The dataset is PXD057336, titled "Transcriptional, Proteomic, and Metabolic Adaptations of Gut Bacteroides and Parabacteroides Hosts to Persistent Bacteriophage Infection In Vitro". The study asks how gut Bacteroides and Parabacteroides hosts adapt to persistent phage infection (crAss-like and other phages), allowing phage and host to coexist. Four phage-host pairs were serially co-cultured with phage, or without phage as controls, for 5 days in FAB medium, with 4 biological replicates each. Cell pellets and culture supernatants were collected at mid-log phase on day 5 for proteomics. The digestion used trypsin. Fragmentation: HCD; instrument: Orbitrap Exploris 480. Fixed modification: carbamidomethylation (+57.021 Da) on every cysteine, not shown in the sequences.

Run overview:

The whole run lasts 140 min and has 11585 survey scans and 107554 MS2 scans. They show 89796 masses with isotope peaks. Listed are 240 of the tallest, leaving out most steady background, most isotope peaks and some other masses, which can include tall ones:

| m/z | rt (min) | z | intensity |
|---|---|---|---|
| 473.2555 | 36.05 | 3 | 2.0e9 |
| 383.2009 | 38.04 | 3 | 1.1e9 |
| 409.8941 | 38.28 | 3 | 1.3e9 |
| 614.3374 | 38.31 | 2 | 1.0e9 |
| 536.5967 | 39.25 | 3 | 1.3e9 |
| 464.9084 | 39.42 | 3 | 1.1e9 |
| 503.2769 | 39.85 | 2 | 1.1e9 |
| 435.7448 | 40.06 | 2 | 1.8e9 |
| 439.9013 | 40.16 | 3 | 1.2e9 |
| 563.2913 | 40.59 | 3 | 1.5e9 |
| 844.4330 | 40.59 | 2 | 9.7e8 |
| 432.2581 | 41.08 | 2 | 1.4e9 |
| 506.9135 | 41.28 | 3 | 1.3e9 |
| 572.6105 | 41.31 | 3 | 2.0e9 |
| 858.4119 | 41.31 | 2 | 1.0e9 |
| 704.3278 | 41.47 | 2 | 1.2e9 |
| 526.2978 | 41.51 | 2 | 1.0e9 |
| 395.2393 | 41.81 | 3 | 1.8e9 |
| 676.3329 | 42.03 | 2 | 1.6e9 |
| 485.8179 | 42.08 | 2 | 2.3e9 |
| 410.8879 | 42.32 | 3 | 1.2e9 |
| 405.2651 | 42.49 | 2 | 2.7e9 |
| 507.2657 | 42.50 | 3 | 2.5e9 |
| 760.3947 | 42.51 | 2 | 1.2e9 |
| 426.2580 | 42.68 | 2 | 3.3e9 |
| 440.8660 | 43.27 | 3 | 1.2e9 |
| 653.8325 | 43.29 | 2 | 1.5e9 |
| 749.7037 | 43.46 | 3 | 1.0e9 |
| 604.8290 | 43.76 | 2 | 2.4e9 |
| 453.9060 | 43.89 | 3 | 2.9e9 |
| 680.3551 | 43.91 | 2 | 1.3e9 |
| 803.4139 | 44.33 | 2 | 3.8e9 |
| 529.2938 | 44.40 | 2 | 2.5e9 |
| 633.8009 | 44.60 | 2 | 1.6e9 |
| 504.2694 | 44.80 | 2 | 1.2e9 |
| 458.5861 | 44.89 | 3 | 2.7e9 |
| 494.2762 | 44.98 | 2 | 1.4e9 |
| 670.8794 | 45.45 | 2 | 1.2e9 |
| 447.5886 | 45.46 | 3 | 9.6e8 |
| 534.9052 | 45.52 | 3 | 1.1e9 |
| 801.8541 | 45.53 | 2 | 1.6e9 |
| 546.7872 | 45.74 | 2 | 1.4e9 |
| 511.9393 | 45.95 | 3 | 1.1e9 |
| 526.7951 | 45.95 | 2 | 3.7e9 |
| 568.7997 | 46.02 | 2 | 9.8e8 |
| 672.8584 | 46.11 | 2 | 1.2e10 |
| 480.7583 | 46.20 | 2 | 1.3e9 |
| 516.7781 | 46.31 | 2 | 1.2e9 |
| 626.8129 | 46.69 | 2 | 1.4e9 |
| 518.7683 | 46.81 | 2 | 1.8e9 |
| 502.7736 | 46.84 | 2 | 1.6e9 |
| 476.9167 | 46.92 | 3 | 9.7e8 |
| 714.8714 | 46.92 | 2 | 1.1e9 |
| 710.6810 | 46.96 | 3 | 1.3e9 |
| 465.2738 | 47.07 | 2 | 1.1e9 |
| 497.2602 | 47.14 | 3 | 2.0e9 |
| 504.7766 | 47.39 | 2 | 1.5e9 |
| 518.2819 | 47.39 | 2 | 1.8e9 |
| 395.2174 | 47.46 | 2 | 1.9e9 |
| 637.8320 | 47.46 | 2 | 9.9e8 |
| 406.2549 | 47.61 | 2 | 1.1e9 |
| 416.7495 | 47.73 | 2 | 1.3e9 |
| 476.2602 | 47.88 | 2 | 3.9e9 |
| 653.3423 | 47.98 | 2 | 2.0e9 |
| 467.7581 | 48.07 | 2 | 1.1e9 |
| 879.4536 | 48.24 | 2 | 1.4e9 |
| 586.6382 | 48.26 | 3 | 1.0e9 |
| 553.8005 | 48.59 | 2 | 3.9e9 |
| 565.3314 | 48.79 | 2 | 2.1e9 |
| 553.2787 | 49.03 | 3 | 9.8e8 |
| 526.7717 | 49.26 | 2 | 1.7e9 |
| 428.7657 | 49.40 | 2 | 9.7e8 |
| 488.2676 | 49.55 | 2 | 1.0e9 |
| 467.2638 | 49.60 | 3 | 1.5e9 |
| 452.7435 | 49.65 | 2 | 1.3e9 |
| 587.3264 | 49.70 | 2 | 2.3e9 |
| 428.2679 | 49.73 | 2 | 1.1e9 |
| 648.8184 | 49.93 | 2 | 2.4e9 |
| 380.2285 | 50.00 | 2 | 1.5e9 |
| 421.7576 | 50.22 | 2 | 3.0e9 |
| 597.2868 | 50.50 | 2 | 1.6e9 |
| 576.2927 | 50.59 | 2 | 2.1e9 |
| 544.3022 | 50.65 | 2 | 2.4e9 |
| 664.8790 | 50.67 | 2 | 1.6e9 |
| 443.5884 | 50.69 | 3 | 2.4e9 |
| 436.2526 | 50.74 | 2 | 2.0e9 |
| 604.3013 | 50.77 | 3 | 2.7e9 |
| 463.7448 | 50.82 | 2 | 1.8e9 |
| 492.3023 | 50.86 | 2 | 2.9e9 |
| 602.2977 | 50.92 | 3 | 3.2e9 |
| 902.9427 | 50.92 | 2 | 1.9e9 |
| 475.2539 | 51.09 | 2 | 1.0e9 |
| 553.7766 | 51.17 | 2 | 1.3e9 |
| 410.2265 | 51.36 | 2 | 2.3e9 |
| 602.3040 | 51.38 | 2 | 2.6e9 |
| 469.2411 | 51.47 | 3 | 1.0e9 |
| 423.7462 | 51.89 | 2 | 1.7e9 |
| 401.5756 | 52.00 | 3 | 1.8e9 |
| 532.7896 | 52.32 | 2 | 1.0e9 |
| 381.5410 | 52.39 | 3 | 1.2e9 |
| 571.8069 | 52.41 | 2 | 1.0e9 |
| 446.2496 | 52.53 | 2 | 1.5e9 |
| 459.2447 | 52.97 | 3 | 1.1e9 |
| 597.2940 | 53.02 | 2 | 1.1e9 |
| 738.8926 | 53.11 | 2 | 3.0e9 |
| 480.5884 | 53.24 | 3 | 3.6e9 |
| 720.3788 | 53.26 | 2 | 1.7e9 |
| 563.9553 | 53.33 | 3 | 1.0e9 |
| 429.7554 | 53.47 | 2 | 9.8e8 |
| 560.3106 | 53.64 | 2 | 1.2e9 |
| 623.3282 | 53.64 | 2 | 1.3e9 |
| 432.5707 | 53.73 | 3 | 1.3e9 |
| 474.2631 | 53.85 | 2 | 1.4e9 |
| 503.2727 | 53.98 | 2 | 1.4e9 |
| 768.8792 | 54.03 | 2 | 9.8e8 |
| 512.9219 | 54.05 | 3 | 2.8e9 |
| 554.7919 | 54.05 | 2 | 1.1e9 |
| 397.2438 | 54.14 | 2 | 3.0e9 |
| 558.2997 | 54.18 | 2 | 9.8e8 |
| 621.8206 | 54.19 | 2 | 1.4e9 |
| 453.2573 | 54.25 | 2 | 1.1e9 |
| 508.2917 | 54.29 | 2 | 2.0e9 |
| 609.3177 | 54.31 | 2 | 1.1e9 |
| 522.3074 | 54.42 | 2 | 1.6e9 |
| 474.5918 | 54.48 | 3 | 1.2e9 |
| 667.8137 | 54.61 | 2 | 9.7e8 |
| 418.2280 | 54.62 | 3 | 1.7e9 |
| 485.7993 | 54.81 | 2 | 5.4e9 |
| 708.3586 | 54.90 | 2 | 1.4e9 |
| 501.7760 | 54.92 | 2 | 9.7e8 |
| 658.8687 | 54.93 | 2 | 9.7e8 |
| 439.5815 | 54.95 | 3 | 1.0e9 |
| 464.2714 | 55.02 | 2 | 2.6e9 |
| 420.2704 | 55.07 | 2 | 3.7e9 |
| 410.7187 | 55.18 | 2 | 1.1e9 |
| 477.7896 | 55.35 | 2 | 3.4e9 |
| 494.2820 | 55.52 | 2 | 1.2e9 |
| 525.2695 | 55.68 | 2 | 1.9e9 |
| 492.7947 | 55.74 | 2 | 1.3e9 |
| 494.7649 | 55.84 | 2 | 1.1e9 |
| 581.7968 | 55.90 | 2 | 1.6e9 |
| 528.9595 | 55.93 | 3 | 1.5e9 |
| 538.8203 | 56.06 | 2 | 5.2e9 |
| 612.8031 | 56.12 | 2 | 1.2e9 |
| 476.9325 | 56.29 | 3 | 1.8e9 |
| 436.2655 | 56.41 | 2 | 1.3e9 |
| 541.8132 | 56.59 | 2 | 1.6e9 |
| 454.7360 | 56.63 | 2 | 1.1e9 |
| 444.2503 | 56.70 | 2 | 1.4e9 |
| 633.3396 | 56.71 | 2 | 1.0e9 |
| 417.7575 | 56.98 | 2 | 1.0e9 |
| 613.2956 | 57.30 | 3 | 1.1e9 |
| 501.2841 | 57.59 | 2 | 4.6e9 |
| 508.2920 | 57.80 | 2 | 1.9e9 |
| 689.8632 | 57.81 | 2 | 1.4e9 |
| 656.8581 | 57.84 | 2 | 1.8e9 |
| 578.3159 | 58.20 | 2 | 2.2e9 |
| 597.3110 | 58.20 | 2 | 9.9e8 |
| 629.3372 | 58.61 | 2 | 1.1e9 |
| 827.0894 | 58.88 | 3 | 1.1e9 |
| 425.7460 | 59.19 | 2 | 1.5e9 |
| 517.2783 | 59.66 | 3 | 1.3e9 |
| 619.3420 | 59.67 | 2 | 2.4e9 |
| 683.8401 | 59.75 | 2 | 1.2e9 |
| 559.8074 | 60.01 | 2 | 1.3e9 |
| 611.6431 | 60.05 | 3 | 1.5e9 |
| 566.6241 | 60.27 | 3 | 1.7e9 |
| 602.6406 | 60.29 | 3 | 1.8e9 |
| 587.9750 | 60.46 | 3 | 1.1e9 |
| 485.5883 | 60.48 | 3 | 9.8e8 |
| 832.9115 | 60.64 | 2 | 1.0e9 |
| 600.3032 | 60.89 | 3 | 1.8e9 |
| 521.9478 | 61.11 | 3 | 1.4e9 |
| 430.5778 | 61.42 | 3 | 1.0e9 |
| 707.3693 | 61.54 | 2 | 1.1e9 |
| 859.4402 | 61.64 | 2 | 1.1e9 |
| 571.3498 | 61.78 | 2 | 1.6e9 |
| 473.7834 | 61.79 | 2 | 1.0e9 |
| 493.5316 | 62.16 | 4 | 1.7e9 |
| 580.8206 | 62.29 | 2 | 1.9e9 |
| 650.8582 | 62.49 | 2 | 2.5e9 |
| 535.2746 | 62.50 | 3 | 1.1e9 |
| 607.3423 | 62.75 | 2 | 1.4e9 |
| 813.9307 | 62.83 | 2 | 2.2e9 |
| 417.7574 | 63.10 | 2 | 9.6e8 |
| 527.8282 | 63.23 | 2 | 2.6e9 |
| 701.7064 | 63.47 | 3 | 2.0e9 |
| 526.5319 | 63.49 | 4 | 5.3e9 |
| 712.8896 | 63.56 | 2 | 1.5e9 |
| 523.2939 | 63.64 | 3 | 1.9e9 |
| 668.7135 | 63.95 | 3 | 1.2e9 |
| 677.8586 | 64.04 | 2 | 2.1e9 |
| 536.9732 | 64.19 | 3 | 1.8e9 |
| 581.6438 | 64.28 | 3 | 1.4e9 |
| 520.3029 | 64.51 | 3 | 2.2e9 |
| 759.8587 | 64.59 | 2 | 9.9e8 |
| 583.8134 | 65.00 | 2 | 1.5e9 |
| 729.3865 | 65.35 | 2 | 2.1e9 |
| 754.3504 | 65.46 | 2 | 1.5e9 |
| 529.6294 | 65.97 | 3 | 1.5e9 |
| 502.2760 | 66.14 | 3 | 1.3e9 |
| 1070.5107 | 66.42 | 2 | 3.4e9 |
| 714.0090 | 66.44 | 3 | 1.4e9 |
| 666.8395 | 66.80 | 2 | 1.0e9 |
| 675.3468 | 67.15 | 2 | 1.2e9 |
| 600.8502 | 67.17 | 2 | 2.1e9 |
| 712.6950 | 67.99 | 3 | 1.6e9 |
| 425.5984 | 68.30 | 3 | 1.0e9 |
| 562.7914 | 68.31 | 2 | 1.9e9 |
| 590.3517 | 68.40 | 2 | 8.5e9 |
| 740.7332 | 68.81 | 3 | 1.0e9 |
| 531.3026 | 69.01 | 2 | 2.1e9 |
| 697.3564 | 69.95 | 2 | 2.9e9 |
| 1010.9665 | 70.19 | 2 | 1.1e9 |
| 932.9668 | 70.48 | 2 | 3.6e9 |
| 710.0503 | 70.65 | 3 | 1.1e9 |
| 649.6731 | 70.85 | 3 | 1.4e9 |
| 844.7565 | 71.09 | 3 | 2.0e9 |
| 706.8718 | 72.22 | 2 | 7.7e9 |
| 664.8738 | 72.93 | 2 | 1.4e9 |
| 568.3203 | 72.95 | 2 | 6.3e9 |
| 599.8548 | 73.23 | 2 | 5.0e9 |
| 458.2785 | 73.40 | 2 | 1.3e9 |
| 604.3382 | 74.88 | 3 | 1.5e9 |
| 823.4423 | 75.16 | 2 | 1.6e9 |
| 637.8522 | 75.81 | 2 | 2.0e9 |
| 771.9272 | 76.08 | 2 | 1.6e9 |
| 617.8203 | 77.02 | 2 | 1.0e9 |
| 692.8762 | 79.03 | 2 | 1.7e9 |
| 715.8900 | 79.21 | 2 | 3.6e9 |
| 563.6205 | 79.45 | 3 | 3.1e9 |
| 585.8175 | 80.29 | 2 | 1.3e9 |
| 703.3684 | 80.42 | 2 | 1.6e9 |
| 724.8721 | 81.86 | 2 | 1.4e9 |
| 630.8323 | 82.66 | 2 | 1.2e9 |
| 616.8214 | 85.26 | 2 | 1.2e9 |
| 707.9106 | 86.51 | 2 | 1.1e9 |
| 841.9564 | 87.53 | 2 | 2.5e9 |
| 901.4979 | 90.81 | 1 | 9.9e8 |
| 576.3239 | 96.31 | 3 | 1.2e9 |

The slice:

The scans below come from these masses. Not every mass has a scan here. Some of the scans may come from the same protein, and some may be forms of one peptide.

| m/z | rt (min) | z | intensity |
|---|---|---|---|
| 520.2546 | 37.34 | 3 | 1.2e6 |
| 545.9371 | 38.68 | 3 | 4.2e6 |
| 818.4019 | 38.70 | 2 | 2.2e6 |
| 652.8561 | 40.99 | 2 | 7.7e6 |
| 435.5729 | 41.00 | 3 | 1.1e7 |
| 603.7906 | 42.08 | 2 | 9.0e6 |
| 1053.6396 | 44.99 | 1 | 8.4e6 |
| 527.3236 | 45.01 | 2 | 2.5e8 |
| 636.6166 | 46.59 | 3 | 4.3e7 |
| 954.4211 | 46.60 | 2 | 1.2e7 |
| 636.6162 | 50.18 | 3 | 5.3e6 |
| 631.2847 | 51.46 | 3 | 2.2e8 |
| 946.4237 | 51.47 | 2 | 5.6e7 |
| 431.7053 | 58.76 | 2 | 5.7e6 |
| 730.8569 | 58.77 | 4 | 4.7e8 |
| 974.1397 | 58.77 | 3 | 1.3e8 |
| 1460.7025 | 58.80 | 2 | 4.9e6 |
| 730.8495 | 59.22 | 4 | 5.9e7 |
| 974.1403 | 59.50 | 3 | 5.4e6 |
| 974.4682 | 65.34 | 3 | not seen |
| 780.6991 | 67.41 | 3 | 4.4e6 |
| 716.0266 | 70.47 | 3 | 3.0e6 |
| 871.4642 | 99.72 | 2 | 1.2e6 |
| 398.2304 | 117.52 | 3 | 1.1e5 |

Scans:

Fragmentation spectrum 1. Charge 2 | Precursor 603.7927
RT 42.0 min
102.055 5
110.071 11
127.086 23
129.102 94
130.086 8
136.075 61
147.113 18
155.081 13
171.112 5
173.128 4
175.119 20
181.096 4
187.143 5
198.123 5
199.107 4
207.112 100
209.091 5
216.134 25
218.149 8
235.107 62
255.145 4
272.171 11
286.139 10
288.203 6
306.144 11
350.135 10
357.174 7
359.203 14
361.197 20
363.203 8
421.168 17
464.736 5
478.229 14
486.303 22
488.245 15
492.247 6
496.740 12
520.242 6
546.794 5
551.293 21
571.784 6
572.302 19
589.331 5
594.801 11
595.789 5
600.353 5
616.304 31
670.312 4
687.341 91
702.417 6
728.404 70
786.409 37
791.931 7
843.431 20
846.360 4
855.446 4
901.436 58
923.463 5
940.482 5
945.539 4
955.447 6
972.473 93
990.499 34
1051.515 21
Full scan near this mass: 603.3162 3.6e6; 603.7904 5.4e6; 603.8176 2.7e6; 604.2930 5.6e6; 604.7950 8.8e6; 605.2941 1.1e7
Top hit: AYADVAQESPR, probability 0.99
Protein: DNA 3'-5' helicase (DWX27_09680, A0A412PAF5, Bacteroides intestinalis)
Peak labels: 175.12 y1 | 272.17 y2 | 359.20 y3 | 488.25 y4 | 616.30 y5 | 687.34 y6 | 786.41 y7 | 901.44 y8 | 972.47 y9 | 235.11 b2 | 306.14 b3 | 421.17 b4 | 520.24 b5 | 255.15 y2-NH3 | 670.31 y6-NH3 | 955.45 y9-NH3 | 478.23 y9-NH3++ | 207.11 a2 | 492.25 a5 | 171.11 int. VA | 286.14 int. ADV | 350.14 int. YAD | 357.17 int. ADVA | 102.06 Imm-E | 136.08 Imm-Y

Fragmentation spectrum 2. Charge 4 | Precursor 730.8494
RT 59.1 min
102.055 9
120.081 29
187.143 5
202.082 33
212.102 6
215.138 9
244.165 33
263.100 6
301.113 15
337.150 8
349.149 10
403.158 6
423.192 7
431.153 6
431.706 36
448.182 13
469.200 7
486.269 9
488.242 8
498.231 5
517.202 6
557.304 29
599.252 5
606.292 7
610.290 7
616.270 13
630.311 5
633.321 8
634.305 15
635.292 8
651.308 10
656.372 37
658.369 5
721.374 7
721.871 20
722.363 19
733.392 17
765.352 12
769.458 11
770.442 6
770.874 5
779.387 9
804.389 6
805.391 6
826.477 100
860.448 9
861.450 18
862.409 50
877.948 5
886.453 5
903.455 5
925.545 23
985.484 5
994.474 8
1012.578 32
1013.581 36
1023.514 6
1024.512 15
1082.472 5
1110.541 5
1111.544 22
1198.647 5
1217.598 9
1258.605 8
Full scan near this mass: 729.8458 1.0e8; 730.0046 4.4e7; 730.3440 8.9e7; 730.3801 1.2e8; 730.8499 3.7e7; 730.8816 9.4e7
Top hit: ITNAGVLESHPHDVSITSEAPNYSRPE, probability 0.90
Protein: Inosine-5'-monophosphate dehydrogenase (guaB, A0A3E4KQ92, Bacteroides intestinalis)
Peak labels: 488.24 y4 | 651.31 y5 | 765.35 y6 | 862.41 y7 | 431.71 y7++ | 215.14 b2 | 779.39 b15++ | 886.45 b17++ | 994.47 b19++ | 423.19 y7-NH3++ | 770.87 b15-NH3++ | 877.95 b17-NH3++ | 985.48 b19-H2O++ | 187.14 a2 | 102.06 Imm-E
Likely interfering peptide: SNFSYQVEEVTR [z=2] - 202.08 b2 | 349.15 b3 | 633.32 y5 | 860.45 y7 | 1023.51 y8 | 1110.54 y9

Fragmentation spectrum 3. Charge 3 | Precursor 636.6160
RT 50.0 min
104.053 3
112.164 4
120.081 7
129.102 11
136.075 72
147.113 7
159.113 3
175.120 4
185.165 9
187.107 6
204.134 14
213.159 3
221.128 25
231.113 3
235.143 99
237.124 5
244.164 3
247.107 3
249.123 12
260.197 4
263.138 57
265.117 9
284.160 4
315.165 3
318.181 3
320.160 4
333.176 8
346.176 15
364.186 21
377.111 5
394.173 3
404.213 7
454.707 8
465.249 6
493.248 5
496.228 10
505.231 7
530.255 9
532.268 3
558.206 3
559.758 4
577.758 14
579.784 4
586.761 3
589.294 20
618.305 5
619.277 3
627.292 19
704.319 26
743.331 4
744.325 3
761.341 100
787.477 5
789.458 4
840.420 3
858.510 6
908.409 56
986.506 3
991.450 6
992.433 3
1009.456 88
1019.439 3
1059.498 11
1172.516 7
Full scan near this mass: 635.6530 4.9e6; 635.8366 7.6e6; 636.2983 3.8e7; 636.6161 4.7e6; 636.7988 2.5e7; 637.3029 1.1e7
Top hit: AGM(ox)GYCGAGNIEQLHDAK, probability 0.60
Protein: Inosine-5'-monophosphate dehydrogenase (guaB, A0A3E4KQ92, Bacteroides intestinalis), if the peptide is right
Peak labels: 147.11 y1 | 333.18 y3 | 840.42 y7 | 129.10 y1-H2O | 315.17 y3-H2O | 589.29 y11-H2O++ | 618.31 y12-NH3++ | 104.05 Imm-M | 136.08 Imm-Y

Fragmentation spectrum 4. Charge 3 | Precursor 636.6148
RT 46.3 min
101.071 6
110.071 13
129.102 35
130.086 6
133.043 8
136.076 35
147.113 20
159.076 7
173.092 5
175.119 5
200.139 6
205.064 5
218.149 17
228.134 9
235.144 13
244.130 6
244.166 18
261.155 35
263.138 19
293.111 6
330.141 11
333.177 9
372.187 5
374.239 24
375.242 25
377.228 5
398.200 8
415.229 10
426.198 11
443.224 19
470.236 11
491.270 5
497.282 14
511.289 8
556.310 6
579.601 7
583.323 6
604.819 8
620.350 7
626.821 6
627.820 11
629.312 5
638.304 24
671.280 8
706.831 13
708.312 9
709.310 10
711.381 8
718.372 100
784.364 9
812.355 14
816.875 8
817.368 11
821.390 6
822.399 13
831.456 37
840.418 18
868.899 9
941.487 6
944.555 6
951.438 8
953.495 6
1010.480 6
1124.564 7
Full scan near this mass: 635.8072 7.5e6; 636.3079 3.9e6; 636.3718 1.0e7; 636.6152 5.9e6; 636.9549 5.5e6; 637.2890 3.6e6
Top hit: AGM(ox)GYCGAGNIEQLHDAK, probability 0.99
Protein: Inosine-5'-monophosphate dehydrogenase (guaB, A0A3E4KQ92, Bacteroides intestinalis)
Peak labels: 147.11 y1 | 218.15 y2 | 333.18 y3 | 470.24 y4 | 583.32 y5 | 711.38 y6 | 840.42 y7 | 953.50 y8 | 1124.56 y10 | 626.82 y12++ | 706.83 y13++ | 816.88 y15++ | 129.10 y1-H2O | 130.09 y1-NH3 | 200.14 y2-H2O | 101.07 a2 | 110.07 Imm-H | 133.04 Imm-C(cam) | 136.08 Imm-Y

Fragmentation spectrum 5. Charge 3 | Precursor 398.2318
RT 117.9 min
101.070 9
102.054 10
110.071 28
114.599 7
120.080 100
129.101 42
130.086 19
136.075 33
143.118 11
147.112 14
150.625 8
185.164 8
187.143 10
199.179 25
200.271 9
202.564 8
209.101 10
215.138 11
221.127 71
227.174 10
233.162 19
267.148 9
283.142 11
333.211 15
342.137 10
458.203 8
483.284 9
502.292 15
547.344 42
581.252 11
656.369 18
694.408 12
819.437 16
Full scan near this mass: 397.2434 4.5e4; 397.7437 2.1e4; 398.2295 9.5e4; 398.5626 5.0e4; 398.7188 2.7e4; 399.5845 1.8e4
Top hit: unknown

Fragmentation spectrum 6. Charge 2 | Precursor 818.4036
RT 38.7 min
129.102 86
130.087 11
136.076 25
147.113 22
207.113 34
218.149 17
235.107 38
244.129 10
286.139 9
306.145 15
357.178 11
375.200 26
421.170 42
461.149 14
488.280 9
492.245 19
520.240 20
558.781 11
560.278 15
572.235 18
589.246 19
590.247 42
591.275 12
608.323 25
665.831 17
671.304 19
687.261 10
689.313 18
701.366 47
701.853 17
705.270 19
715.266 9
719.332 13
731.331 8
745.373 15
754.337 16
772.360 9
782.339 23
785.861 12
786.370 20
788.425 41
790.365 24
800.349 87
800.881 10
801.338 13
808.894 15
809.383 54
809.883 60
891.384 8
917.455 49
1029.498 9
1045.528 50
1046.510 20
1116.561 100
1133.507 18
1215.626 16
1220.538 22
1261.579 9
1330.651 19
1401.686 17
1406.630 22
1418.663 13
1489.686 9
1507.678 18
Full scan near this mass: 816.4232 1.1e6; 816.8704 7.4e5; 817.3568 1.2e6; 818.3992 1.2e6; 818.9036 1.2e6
Compared with scan 1, the neutral mass is about 429.22 Da heavier. The peaks in common include scan 1's b2, b3, b4 and b5. Shifted by that mass: scan 1's y3 to 788.43 (y7 here), y4 to 917.46 (y8 here), y5 to 1045.53 (y9 here), y6 to 1116.56 (y10 here), y7 to 1215.63 (y11 here).
Top hit: AYADVAQESPRTEAK, probability 0.99
Protein: DNA 3'-5' helicase (DWX27_09680, A0A412PAF5, Bacteroides intestinalis)
Peak labels: 147.11 y1 | 218.15 y2 | 788.43 y7 | 917.46 y8 | 1045.53 y9 | 1116.56 y10 | 558.78 y10++ | 1215.63 y11 | 608.32 y11++ | 1330.65 y12 | 665.83 y12++ | 1401.69 y13 | 235.11 b2 | 306.15 b3 | 421.17 b4 | 520.24 b5 | 591.28 b6 | 719.33 b7 | 1418.66 b13 | 1489.69 b14 | 129.10 y1-H2O | 130.09 y1-NH3 | 207.11 a2 | 492.25 a5 | 809.38 parent-H2O++ | 809.88 parent-NH3++ | 286.14 int. ADV | 357.18 int. ADVA | 136.08 Imm-Y
Likely interfering peptide: KTWSSEGDQEIGGGGK [z=2] - 375.20 y5 | 488.28 y6 | 891.38 b8 | 1133.51 y12 | 1220.54 y13

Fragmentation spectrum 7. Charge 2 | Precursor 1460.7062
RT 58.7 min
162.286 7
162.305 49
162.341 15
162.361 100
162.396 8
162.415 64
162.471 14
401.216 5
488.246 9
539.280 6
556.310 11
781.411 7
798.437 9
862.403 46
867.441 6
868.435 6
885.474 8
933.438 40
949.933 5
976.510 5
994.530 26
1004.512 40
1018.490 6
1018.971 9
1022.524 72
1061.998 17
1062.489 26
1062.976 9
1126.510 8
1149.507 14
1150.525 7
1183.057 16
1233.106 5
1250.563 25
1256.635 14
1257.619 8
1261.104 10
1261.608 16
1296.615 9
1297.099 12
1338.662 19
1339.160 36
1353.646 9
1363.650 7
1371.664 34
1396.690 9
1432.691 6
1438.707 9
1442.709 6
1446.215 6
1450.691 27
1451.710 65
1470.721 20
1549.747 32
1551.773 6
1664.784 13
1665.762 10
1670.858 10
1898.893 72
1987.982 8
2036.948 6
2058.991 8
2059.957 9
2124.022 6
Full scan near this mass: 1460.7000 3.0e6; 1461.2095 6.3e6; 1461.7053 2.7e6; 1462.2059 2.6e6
Top hit: ITNAGVLESHPHDVSITSEAPNYSRPE, probability 0.99
Protein: Inosine-5'-monophosphate dehydrogenase (guaB, A0A3E4KQ92, Bacteroides intestinalis)
Peak labels: 401.22 y3 | 488.25 y4 | 862.40 y7 | 933.44 y8 | 1062.49 y9 | 1149.51 y10 | 1250.56 y11 | 1363.65 y12 | 1450.69 y13 | 1549.75 y14 | 1664.78 y15 | 1898.89 y17 | 949.93 y17++ | 1018.49 y18++ | 1062.00 y19++ | 1126.51 y20++ | 1183.06 y21++ | 1261.10 y23++ | 1296.62 y24++ | 1353.65 y25++ | 556.31 b6 | 798.44 b8 | 885.47 b9 | 1022.52 b10 | 1256.64 b12 | 1371.66 b13 | 1470.72 b14 | 1670.86 b16 | 1987.98 b19 | 2058.99 b20 | 1338.66 b25++ | 1432.69 y13-H2O | 539.28 b6-NH3 | 781.41 b8-NH3 | 867.44 b9-H2O | 868.44 b9-NH3 | 1004.51 b10-H2O | 994.53 a10 | 1451.71 parent-H2O++ | 1261.61 y23++ isotope | 1339.16 b25++ isotope

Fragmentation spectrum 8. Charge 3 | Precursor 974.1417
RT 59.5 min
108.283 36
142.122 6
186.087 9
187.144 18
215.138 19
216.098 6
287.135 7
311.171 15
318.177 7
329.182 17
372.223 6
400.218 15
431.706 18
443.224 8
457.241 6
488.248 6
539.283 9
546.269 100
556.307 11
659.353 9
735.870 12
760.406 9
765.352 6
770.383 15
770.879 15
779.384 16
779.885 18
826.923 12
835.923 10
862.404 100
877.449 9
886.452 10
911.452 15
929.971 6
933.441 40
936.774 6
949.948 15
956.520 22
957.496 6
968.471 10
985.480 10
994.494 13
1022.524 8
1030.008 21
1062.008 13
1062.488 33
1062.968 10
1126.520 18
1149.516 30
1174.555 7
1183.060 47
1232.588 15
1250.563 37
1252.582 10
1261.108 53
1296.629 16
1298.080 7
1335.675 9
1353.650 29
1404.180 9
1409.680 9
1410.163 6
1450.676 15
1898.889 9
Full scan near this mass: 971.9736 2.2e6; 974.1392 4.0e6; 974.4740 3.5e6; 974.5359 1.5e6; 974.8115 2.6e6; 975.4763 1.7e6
The same neutral mass as scan 7, in a different charge state. Recurring here: scan 7's y17, y17++, y19++, y20++, y21++, y23++, y24++ and y25++.
Top hit: ITNAGVLESHPHDVSITSEAPNYSRPE, probability 0.99
Protein: Inosine-5'-monophosphate dehydrogenase (guaB, A0A3E4KQ92, Bacteroides intestinalis)
Peak labels: 488.25 y4 | 765.35 y6 | 862.40 y7 | 431.71 y7++ | 933.44 y8 | 1062.49 y9 | 1149.52 y10 | 1250.56 y11 | 1450.68 y13 | 1898.89 y17 | 949.95 y17++ | 1062.01 y19++ | 1126.52 y20++ | 1183.06 y21++ | 1232.59 y22++ | 1261.11 y23++ | 1296.63 y24++ | 1353.65 y25++ | 1404.18 y26++ | 215.14 b2 | 329.18 b3 | 400.22 b4 | 457.24 b5 | 556.31 b6 | 1022.52 b10 | 735.87 b14++ | 779.38 b15++ | 835.92 b16++ | 886.45 b17++ | 929.97 b18++ | 994.49 b19++ | 1030.01 b20++ | 1174.56 y21-NH3++ | 1252.58 y23-NH3++ | 311.17 b3-H2O | 539.28 b6-NH3 | 770.38 b15-H2O++ | 770.88 b15-NH3++ | 826.92 b16-H2O++ | 877.45 b17-H2O++ | 985.48 b19-H2O++ | 187.14 a2 | 372.22 a4 | 968.47 parent-NH3+++ | 186.09 int. NA | 216.10 int. TN | 287.14 int. TNA | 779.89 b15++ isotope

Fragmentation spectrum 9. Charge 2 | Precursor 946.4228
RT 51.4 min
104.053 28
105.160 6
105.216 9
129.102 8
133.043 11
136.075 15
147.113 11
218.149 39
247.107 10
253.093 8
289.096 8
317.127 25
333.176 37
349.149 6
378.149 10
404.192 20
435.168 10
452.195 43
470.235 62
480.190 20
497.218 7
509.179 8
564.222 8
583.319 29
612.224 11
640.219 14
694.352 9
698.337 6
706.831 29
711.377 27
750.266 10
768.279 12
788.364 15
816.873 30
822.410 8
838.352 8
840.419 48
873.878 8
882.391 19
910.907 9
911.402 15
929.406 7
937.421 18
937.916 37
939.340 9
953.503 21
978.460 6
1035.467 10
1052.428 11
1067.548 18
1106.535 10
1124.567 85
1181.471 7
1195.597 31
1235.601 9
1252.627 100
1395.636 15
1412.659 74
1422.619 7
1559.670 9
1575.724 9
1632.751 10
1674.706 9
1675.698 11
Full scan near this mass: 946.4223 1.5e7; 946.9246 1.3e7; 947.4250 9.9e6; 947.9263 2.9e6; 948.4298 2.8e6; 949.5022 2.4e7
Against scan 4, the neutral mass is about 15.99 Da lighter. The peaks in common include scan 4's y4, y5, y6, y7, y8, y10, y13++ and y15++.
Top hit: AGMGYCGAGNIEQLHDAK, probability 0.99
Protein: Inosine-5'-monophosphate dehydrogenase (guaB, A0A3E4KQ92, Bacteroides intestinalis)
Peak labels: 147.11 y1 | 218.15 y2 | 333.18 y3 | 470.24 y4 | 583.32 y5 | 711.38 y6 | 840.42 y7 | 953.50 y8 | 1067.55 y9 | 1124.57 y10 | 1195.60 y11 | 1252.63 y12 | 1412.66 y13 | 706.83 y13++ | 1575.72 y14 | 788.36 y14++ | 1632.75 y15 | 816.87 y15++ | 882.39 y16++ | 910.91 y17++ | 317.13 b4 | 480.19 b5 | 640.22 b6 | 768.28 b8 | 939.34 b10 | 1052.43 b11 | 1181.47 b12 | 1422.62 b14 | 1559.67 b15 | 1674.71 b16 | 129.10 y1-H2O | 694.35 y6-NH3 | 822.41 y7-H2O | 1235.60 y12-NH3 | 1395.64 y13-NH3 | 873.88 y16-NH3++ | 750.27 b8-H2O | 452.20 a5 | 612.22 a6 | 937.42 parent-H2O++ | 937.92 parent-NH3++ | 253.09 int. HD | 289.10 int. CGA | 104.05 Imm-M | 133.04 Imm-C(cam) | 136.08 Imm-Y | 911.40 y17++ isotope | 1675.70 b16 isotope

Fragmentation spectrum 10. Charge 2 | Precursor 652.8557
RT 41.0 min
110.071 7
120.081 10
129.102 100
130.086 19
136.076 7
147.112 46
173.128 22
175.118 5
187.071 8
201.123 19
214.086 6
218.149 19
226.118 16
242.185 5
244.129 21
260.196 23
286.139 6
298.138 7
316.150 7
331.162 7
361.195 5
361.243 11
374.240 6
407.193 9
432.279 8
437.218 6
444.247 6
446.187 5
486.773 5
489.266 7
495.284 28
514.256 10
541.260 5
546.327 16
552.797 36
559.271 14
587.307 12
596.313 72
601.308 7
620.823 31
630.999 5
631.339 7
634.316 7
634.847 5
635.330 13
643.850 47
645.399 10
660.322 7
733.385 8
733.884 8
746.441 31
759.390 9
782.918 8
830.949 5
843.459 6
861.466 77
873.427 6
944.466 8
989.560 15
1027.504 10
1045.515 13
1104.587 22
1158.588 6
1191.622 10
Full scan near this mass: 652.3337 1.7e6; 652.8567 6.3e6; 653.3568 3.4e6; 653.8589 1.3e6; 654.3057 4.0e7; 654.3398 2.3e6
Top hit: LSDKDTVNATLK, probability 0.99
Protein: DNA 3'-5' helicase (DWX27_09680, A0A412PAF5, Bacteroides intestinalis)
Peak labels: 147.11 y1 | 260.20 y2 | 361.24 y3 | 432.28 y4 | 546.33 y5 | 746.44 y7 | 861.47 y8 | 989.56 y9 | 495.28 y9++ | 1104.59 y10 | 552.80 y10++ | 1191.62 y11 | 596.31 y11++ | 201.12 b2 | 316.15 b3 | 444.25 b4 | 559.27 b5 | 660.32 b6 | 759.39 b7 | 873.43 b8 | 437.22 b8++ | 944.47 b9 | 1045.52 b10 | 1158.59 b11 | 129.10 y1-H2O | 130.09 y1-NH3 | 242.19 y2-H2O | 843.46 y8-H2O | 486.77 y9-NH3++ | 587.31 y11-H2O++ | 298.14 b3-H2O | 541.26 b5-H2O | 1027.50 b10-H2O | 514.26 b10-H2O++ | 173.13 a2 | 643.85 parent-H2O++ | 244.13 int. DK | 331.16 int. SDK | 446.19 int. SDKD

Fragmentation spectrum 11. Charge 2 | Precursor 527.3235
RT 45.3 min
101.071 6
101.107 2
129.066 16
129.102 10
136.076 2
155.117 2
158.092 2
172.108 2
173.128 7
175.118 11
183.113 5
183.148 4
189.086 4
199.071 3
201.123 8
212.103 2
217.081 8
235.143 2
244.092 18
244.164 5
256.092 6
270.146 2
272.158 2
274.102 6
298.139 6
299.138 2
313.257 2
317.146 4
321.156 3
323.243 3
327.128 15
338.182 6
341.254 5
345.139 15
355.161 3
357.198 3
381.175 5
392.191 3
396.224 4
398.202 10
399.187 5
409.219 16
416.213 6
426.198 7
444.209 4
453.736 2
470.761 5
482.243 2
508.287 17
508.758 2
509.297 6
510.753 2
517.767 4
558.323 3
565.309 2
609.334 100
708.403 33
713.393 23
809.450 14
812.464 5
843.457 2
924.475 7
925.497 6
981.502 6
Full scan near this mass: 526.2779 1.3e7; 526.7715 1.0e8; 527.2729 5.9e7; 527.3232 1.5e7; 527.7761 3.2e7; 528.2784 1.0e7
Top hit: KLVPEGIAAR, probability 0.90
Protein: Inosine-5'-monophosphate dehydrogenase (guaB, A0A3E4KQ92, Bacteroides intestinalis)
Peak labels: 175.12 y1 | 713.39 y7 | 357.20 y7++ | 812.46 y8 | 341.25 b3 | 158.09 y1-NH3 | 323.24 b3-H2O | 101.11 a1 | 313.26 a3
Likely interfering peptide: AGDTVTVAYR [z=2] - 129.07 b2 | 244.09 b3 | 338.18 y2 | 345.14 b4 | 409.22 y3 | 444.21 b5 | 508.29 y4 | 609.33 y5 | 708.40 y6 | 809.45 y7 | 924.48 y8 | 981.50 y9

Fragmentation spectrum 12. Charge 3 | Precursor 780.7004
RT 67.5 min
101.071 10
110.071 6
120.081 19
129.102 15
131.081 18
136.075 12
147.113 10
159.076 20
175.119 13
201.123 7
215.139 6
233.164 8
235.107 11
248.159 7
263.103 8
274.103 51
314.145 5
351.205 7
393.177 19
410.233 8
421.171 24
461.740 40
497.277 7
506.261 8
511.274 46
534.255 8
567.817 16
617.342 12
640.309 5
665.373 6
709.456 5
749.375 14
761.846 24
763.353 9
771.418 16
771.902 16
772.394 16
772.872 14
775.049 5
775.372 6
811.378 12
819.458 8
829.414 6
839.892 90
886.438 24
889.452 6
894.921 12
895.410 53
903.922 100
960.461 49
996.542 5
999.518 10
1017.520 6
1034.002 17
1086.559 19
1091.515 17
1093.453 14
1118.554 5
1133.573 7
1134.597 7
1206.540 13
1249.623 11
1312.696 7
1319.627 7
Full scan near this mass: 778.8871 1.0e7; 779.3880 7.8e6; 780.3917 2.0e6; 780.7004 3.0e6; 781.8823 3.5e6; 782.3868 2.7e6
Top hit: SADFIQGVNEEESDNRFINR, probability 0.99
Protein: DNA 3'-5' helicase (DWX27_09680, A0A412PAF5, Bacteroides intestinalis)
Peak labels: 175.12 y1 | 819.46 y6 | 410.23 y6++ | 640.31 y10++ | 761.85 y12++ | 811.38 y13++ | 839.89 y14++ | 903.92 y15++ | 960.46 y16++ | 1034.00 y17++ | 1091.52 y18++ | 159.08 b2 | 274.10 b3 | 421.17 b4 | 534.26 b5 | 894.92 y15-H2O++ | 895.41 y15-NH3++ | 131.08 a2 | 393.18 a4 | 506.26 a5 | 235.11 int. DF-CO | 263.10 int. DF | 101.07 Imm-Q | 120.08 Imm-F

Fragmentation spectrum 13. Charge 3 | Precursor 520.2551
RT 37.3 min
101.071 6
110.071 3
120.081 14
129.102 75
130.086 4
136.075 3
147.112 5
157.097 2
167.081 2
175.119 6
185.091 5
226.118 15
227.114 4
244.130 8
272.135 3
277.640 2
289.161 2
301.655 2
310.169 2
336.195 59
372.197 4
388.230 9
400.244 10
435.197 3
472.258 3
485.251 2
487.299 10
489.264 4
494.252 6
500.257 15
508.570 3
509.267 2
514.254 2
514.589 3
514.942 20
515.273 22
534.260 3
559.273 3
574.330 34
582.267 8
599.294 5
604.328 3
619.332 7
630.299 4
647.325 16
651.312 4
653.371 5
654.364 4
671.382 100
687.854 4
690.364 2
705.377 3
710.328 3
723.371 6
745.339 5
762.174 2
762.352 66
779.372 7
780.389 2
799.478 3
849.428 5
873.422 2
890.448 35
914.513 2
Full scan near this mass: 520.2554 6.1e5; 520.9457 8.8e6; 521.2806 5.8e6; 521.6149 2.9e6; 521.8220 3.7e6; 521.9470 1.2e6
Top hit: DRYFQSGTN(deam)DVKK, probability 0.80
Protein: Inosine-5'-monophosphate dehydrogenase (guaB, A0A3E4KQ92, Bacteroides intestinalis), if the peptide is right
Peak labels: 147.11 y1 | 604.33 y5 | 705.38 y6 | 849.43 y8 | 272.14 b2 | 435.20 b3 | 582.27 b4 | 710.33 b5 | 129.10 y1-H2O | 130.09 y1-NH3 | 514.25 parent-H2O+++ | 101.07 Imm-Q | 120.08 Imm-F | 136.08 Imm-Y | 514.59 parent-H2O+++ isotope

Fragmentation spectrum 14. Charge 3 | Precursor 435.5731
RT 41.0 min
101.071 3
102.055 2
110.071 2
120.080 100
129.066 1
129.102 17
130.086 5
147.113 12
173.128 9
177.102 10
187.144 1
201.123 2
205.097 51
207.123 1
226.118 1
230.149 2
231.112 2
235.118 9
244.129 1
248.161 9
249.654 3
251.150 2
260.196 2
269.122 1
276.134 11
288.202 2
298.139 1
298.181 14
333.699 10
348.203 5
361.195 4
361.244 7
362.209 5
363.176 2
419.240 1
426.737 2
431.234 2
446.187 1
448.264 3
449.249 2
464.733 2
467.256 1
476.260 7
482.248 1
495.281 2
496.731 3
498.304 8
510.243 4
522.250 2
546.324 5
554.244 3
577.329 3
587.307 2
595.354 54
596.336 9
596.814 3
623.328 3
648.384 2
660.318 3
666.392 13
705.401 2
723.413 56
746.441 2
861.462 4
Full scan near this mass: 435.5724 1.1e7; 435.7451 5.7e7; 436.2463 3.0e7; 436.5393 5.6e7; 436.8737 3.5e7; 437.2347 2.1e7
The same neutral mass as scan 10, in a different charge state and at about the same time. The peaks in common include that scan's b6, y1, y2, y3, y5, y7, y8 and y9++.
Top hit: LSDKDTVNATLK, probability 0.90
Protein: DNA 3'-5' helicase (DWX27_09680, A0A412PAF5, Bacteroides intestinalis)
Peak labels: 147.11 y1 | 260.20 y2 | 361.24 y3 | 546.32 y5 | 746.44 y7 | 861.46 y8 | 431.23 y8++ | 495.28 y9++ | 201.12 b2 | 660.32 b6 | 129.10 y1-H2O | 130.09 y1-NH3 | 587.31 y11-H2O++ | 298.14 b3-H2O | 173.13 a2
Likely interfering peptide: FGAPHITK [z=2] - 205.10 b2 | 248.16 y2 | 276.13 b3 | 498.30 y4 | 510.24 b5 | 595.35 y5 | 623.33 b6 | 666.39 y6 | 723.41 y7

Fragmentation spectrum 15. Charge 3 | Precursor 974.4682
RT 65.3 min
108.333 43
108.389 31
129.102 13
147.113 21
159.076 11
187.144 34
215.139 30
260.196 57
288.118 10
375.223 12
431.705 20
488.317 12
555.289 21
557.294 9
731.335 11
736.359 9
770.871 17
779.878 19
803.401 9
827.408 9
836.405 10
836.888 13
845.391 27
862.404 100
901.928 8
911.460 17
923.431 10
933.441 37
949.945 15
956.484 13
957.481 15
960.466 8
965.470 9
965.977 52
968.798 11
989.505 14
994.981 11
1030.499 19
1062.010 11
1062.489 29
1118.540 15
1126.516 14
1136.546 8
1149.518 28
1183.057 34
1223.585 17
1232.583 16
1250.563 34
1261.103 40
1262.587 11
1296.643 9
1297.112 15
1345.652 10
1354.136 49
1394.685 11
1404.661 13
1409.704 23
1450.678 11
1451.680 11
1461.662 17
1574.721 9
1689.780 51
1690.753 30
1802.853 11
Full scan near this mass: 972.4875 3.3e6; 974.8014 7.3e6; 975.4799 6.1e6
Relative to scan 8, the neutral mass is about 0.98 Da heavier. Shared peaks include that scan's y9, y10, y11, y13, y17++, y20++, y21++ and y22++. Moved by the same mass, divided by the ion's charge: that scan's b6 to 557.29, b14++ to 736.36, b15++ to 779.88, b19++ to 994.98, b20++ to 1030.50.
Top hit: ITN(deam)AGVLESHPHDVSITSEAPNYSRPE, probability 0.65
Protein: Inosine-5'-monophosphate dehydrogenase (guaB, A0A3E4KQ92, Bacteroides intestinalis), if the peptide is right
Peak labels: 862.40 y7 | 431.71 y7++ | 933.44 y8 | 1062.49 y9 | 1149.52 y10 | 1250.56 y11 | 1450.68 y13 | 949.95 y17++ | 1126.52 y20++ | 1183.06 y21++ | 1232.58 y22++ | 1354.14 y25++ | 1404.66 y26++ | 215.14 b2 | 557.29 b6 | 736.36 b14++ | 779.88 b15++ | 994.98 b19++ | 1030.50 b20++ | 1261.10 b24++ | 1345.65 y12-H2O | 1223.59 y22-H2O++ | 770.87 b15-H2O++ | 827.41 b16-H2O++ | 187.14 a2 | 968.80 parent-NH3+++ | 288.12 int. TN(deam)A | 1451.68 y13 isotope

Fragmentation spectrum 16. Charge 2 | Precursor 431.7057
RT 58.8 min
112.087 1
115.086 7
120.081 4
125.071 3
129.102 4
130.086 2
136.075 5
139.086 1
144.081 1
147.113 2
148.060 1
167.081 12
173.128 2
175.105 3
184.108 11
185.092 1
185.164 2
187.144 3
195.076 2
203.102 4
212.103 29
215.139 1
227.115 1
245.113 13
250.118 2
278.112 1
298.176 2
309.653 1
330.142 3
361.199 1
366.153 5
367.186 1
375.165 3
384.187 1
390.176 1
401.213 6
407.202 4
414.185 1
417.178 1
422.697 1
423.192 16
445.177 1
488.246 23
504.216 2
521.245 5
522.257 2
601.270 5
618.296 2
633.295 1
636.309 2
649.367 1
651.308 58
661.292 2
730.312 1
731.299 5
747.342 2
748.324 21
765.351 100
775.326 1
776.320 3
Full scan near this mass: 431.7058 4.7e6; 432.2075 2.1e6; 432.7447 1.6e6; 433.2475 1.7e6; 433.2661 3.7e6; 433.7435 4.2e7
Compared with scan 2, this peptide measures about 2057.97 Da lighter. The peaks in common include that scan's y4, y5 and y6.
Top hit: PNYSRPE, probability 0.99
Protein: Inosine-5'-monophosphate dehydrogenase (guaB, A0A3E4KQ92, Bacteroides intestinalis)
Peak labels: 148.06 y1 | 245.11 y2 | 401.21 y3 | 488.25 y4 | 651.31 y5 | 765.35 y6 | 212.10 b2 | 375.17 b3 | 618.30 b5 | 309.65 b5++ | 384.19 y3-NH3 | 633.30 y5-H2O | 747.34 y6-H2O | 748.32 y6-NH3 | 195.08 b2-NH3 | 601.27 b5-NH3 | 184.11 a2 | 422.70 parent-H2O++ | 423.19 parent-NH3++ | 250.12 int. NY-CO | 278.11 int. NY | 407.20 int. YSR | 521.25 int. NYSR | 112.09 Imm-R-NH3 | 136.08 Imm-Y

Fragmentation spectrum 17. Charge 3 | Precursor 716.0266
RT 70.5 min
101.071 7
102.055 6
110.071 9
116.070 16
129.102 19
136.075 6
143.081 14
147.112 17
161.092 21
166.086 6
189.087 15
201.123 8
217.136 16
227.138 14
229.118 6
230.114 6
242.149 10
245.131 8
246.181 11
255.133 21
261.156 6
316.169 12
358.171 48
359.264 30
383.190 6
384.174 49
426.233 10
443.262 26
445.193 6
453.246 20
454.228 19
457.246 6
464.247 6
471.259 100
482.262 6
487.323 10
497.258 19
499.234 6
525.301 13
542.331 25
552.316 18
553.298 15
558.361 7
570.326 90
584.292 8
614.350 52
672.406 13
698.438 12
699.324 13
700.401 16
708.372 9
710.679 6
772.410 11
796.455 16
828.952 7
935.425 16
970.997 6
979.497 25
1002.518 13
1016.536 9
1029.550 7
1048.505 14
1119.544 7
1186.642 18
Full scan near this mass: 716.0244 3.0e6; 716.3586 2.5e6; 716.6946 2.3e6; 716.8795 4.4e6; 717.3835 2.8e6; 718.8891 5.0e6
Top hit: STNGEIYLTHTEVPTQLGGK via the M+1 peak, probability 0.40; or TSQLKDMMILNEFSYIGR, probability 0.15
Protein: N-acetyltransferase (DWX27_18675, A0A3E4KU78, Bacteroides intestinalis), if the peptide is right
Peak labels for the leading candidate: 147.11 y1 | 261.16 y3 | 700.40 y7 | 1029.55 y10 | 772.41 y14++ | 828.95 y15++ | 189.09 b2 | 129.10 y1-H2O | 161.09 a2 | 101.07 Imm-Q | 102.06 Imm-E | 110.07 Imm-H | 136.08 Imm-Y

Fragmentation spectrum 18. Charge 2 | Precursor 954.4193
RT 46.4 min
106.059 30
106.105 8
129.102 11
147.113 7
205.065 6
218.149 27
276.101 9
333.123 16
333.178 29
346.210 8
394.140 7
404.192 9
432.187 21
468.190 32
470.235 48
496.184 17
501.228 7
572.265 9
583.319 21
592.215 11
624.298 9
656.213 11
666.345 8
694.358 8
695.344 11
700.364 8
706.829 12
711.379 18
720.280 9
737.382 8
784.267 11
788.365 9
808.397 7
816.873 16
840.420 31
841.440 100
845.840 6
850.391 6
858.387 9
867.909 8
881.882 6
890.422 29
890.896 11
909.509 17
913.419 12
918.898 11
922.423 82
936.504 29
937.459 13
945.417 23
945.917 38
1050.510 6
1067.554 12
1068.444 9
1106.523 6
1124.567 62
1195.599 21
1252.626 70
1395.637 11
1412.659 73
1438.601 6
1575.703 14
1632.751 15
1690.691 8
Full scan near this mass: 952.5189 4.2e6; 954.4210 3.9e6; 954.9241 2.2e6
Same neutral mass as scan 4, at another charge and at about the same time. Shared peaks include that scan's y3, y4, y5, y6, y7, y10, y13++ and y15++.
Top hit: AGM(ox)GYCGAGNIEQLHDAK, probability 0.99
Protein: Inosine-5'-monophosphate dehydrogenase (guaB, A0A3E4KQ92, Bacteroides intestinalis)
Peak labels: 147.11 y1 | 218.15 y2 | 333.18 y3 | 470.24 y4 | 583.32 y5 | 711.38 y6 | 840.42 y7 | 1067.55 y9 | 1124.57 y10 | 1195.60 y11 | 1252.63 y12 | 1412.66 y13 | 706.83 y13++ | 1575.70 y14 | 788.37 y14++ | 1632.75 y15 | 816.87 y15++ | 918.90 y17++ | 276.10 b3 | 333.12 b4 | 496.18 b5 | 656.21 b6 | 784.27 b8 | 1068.44 b11 | 1438.60 b14 | 1690.69 b16 | 845.84 b16++ | 129.10 y1-H2O | 694.36 y6-NH3 | 1050.51 y9-NH3 | 1395.64 y13-NH3 | 881.88 y16-NH3++ | 432.19 b5-CH4SO | 592.22 b6-CH4SO | 720.28 b8-CH4SO | 468.19 a5 | 922.42 parent-CH4SO++ | 945.42 parent-H2O++ | 945.92 parent-NH3++ | 205.07 int. GM(ox)

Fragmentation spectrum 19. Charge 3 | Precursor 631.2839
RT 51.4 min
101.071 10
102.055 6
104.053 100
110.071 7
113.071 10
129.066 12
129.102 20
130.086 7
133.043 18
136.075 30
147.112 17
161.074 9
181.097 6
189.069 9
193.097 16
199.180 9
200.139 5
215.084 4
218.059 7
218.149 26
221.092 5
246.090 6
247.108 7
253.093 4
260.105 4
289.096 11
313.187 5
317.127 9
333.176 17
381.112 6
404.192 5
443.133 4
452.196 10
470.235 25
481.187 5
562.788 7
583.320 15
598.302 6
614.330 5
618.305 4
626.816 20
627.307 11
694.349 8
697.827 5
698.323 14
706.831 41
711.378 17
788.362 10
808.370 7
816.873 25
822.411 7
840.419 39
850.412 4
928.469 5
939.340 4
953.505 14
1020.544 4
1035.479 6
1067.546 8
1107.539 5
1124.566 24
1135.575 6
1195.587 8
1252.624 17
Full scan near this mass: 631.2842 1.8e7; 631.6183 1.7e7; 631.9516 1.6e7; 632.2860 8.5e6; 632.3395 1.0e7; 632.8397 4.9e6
The same neutral mass as scan 9, in a different charge state and at about the same time. Recurring here: scan 9's y7, y8, y9, y10, y12, y13++, y14++ and y15++.
Top hit: AGMGYCGAGNIEQLHDAK, probability 0.99
Protein: Inosine-5'-monophosphate dehydrogenase (guaB, A0A3E4KQ92, Bacteroides intestinalis)
Peak labels: 147.11 y1 | 218.15 y2 | 333.18 y3 | 470.24 y4 | 583.32 y5 | 711.38 y6 | 840.42 y7 | 953.51 y8 | 1067.55 y9 | 1124.57 y10 | 562.79 y10++ | 598.30 y11++ | 1252.62 y12 | 626.82 y12++ | 706.83 y13++ | 788.36 y14++ | 816.87 y15++ | 129.07 b2 | 260.11 b3 | 317.13 b4 | 939.34 b10 | 129.10 y1-H2O | 130.09 y1-NH3 | 200.14 y2-H2O | 694.35 y6-NH3 | 822.41 y7-H2O | 1107.54 y10-NH3 | 618.31 y12-NH3++ | 697.83 y13-H2O++ | 698.32 y13-NH3++ | 101.07 a2 | 161.07 int. GM-CO | 189.07 int. GM | 193.10 int. GY-CO | 218.06 int. CG | 221.09 int. GY | 246.09 int. GMG | 253.09 int. HD | 289.10 int. CGA | 102.06 Imm-E | 104.05 Imm-M | 110.07 Imm-H | 133.04 Imm-C(cam) | 136.08 Imm-Y

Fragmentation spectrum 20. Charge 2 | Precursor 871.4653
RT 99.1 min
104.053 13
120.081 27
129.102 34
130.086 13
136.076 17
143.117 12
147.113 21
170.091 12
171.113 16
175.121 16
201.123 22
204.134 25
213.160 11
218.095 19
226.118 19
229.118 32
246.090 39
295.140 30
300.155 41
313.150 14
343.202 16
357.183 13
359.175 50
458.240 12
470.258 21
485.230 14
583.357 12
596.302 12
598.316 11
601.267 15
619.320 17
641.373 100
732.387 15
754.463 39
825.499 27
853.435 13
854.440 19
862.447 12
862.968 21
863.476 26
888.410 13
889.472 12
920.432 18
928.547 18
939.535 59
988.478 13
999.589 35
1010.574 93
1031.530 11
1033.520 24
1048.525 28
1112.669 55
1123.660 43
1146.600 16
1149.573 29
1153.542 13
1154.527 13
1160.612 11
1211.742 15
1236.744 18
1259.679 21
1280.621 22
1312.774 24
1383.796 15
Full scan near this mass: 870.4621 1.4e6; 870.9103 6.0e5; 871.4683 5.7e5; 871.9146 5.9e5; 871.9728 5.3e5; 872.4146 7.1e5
Top hit: GTMSELLANALPQVAAR, probability 0.99
Protein: DNA 3'-5' helicase (DWX27_09680, A0A412PAF5, Bacteroides intestinalis)
Peak labels: 175.12 y1 | 641.37 y6 | 754.46 y7 | 825.50 y8 | 939.54 y9 | 1010.57 y10 | 1123.66 y11 | 1236.74 y12 | 988.48 b10 | 601.27 b6-H2O | 104.05 Imm-M

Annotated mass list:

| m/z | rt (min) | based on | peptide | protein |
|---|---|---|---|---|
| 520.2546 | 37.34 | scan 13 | DRYFQSGTN(deam)DVKK (uncertain) | guaB, if the peptide is right |
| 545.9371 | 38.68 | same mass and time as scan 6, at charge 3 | AYADVAQESPRTEAK | DNA 3'-5' helicase (A0A412PAF5) |
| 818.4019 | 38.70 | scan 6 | AYADVAQESPRTEAK | DNA 3'-5' helicase (A0A412PAF5) |
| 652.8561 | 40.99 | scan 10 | LSDKDTVNATLK | DNA 3'-5' helicase (A0A412PAF5) |
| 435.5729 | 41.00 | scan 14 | LSDKDTVNATLK | DNA 3'-5' helicase (A0A412PAF5) |
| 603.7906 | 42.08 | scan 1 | AYADVAQESPR | DNA 3'-5' helicase (A0A412PAF5) |
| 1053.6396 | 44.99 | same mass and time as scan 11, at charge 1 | KLVPEGIAAR | guaB |
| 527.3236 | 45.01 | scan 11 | KLVPEGIAAR | guaB |
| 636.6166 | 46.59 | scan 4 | AGM(ox)GYCGAGNIEQLHDAK | guaB |
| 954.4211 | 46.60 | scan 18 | AGM(ox)GYCGAGNIEQLHDAK | guaB |
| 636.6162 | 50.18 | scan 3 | AGM(ox)GYCGAGNIEQLHDAK (uncertain) | guaB, if the peptide is right |
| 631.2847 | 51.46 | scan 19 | AGMGYCGAGNIEQLHDAK | guaB |
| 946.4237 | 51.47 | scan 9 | AGMGYCGAGNIEQLHDAK | guaB |
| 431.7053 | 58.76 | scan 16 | PNYSRPE | guaB |
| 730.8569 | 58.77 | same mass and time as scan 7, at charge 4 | ITNAGVLESHPHDVSITSEAPNYSRPE | guaB |
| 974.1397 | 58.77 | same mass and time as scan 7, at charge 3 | ITNAGVLESHPHDVSITSEAPNYSRPE | guaB |
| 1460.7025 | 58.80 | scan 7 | ITNAGVLESHPHDVSITSEAPNYSRPE | guaB |
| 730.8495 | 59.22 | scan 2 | ITNAGVLESHPHDVSITSEAPNYSRPE | guaB |
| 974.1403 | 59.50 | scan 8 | ITNAGVLESHPHDVSITSEAPNYSRPE | guaB |
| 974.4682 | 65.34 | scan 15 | ITN(deam)AGVLESHPHDVSITSEAPNYSRPE (uncertain) | guaB, if the peptide is right |
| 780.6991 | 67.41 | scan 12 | SADFIQGVNEEESDNRFINR | DNA 3'-5' helicase (A0A412PAF5) |
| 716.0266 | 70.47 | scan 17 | STNGEIYLTHTEVPTQLGGK via the M+1 peak (only a guess) | N-acetyltransferase (A0A3E4KU78), if the peptide is right |
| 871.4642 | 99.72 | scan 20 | GTMSELLANALPQVAAR | DNA 3'-5' helicase (A0A412PAF5) |
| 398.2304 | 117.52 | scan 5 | unknown | - |

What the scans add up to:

- Scans 1, 6, 10, 12, 14 and 20: 5 peptides of DNA 3'-5' helicase (DWX27_09680, A0A412PAF5, Bacteroides intestinalis). These scans cover residues 270-281, 505-519, 831-847 and 913-932 of its 1073 residues.
- Scans 2, 4, 7, 8, 9, 11, 16, 18 and 19: 4 peptides of Inosine-5'-monophosphate dehydrogenase (guaB, A0A3E4KQ92, Bacteroides intestinalis). These scans cover residues 415-424, 444-461 and 465-491 of its 491 residues. Scans 3, 13 and 15 may belong here too.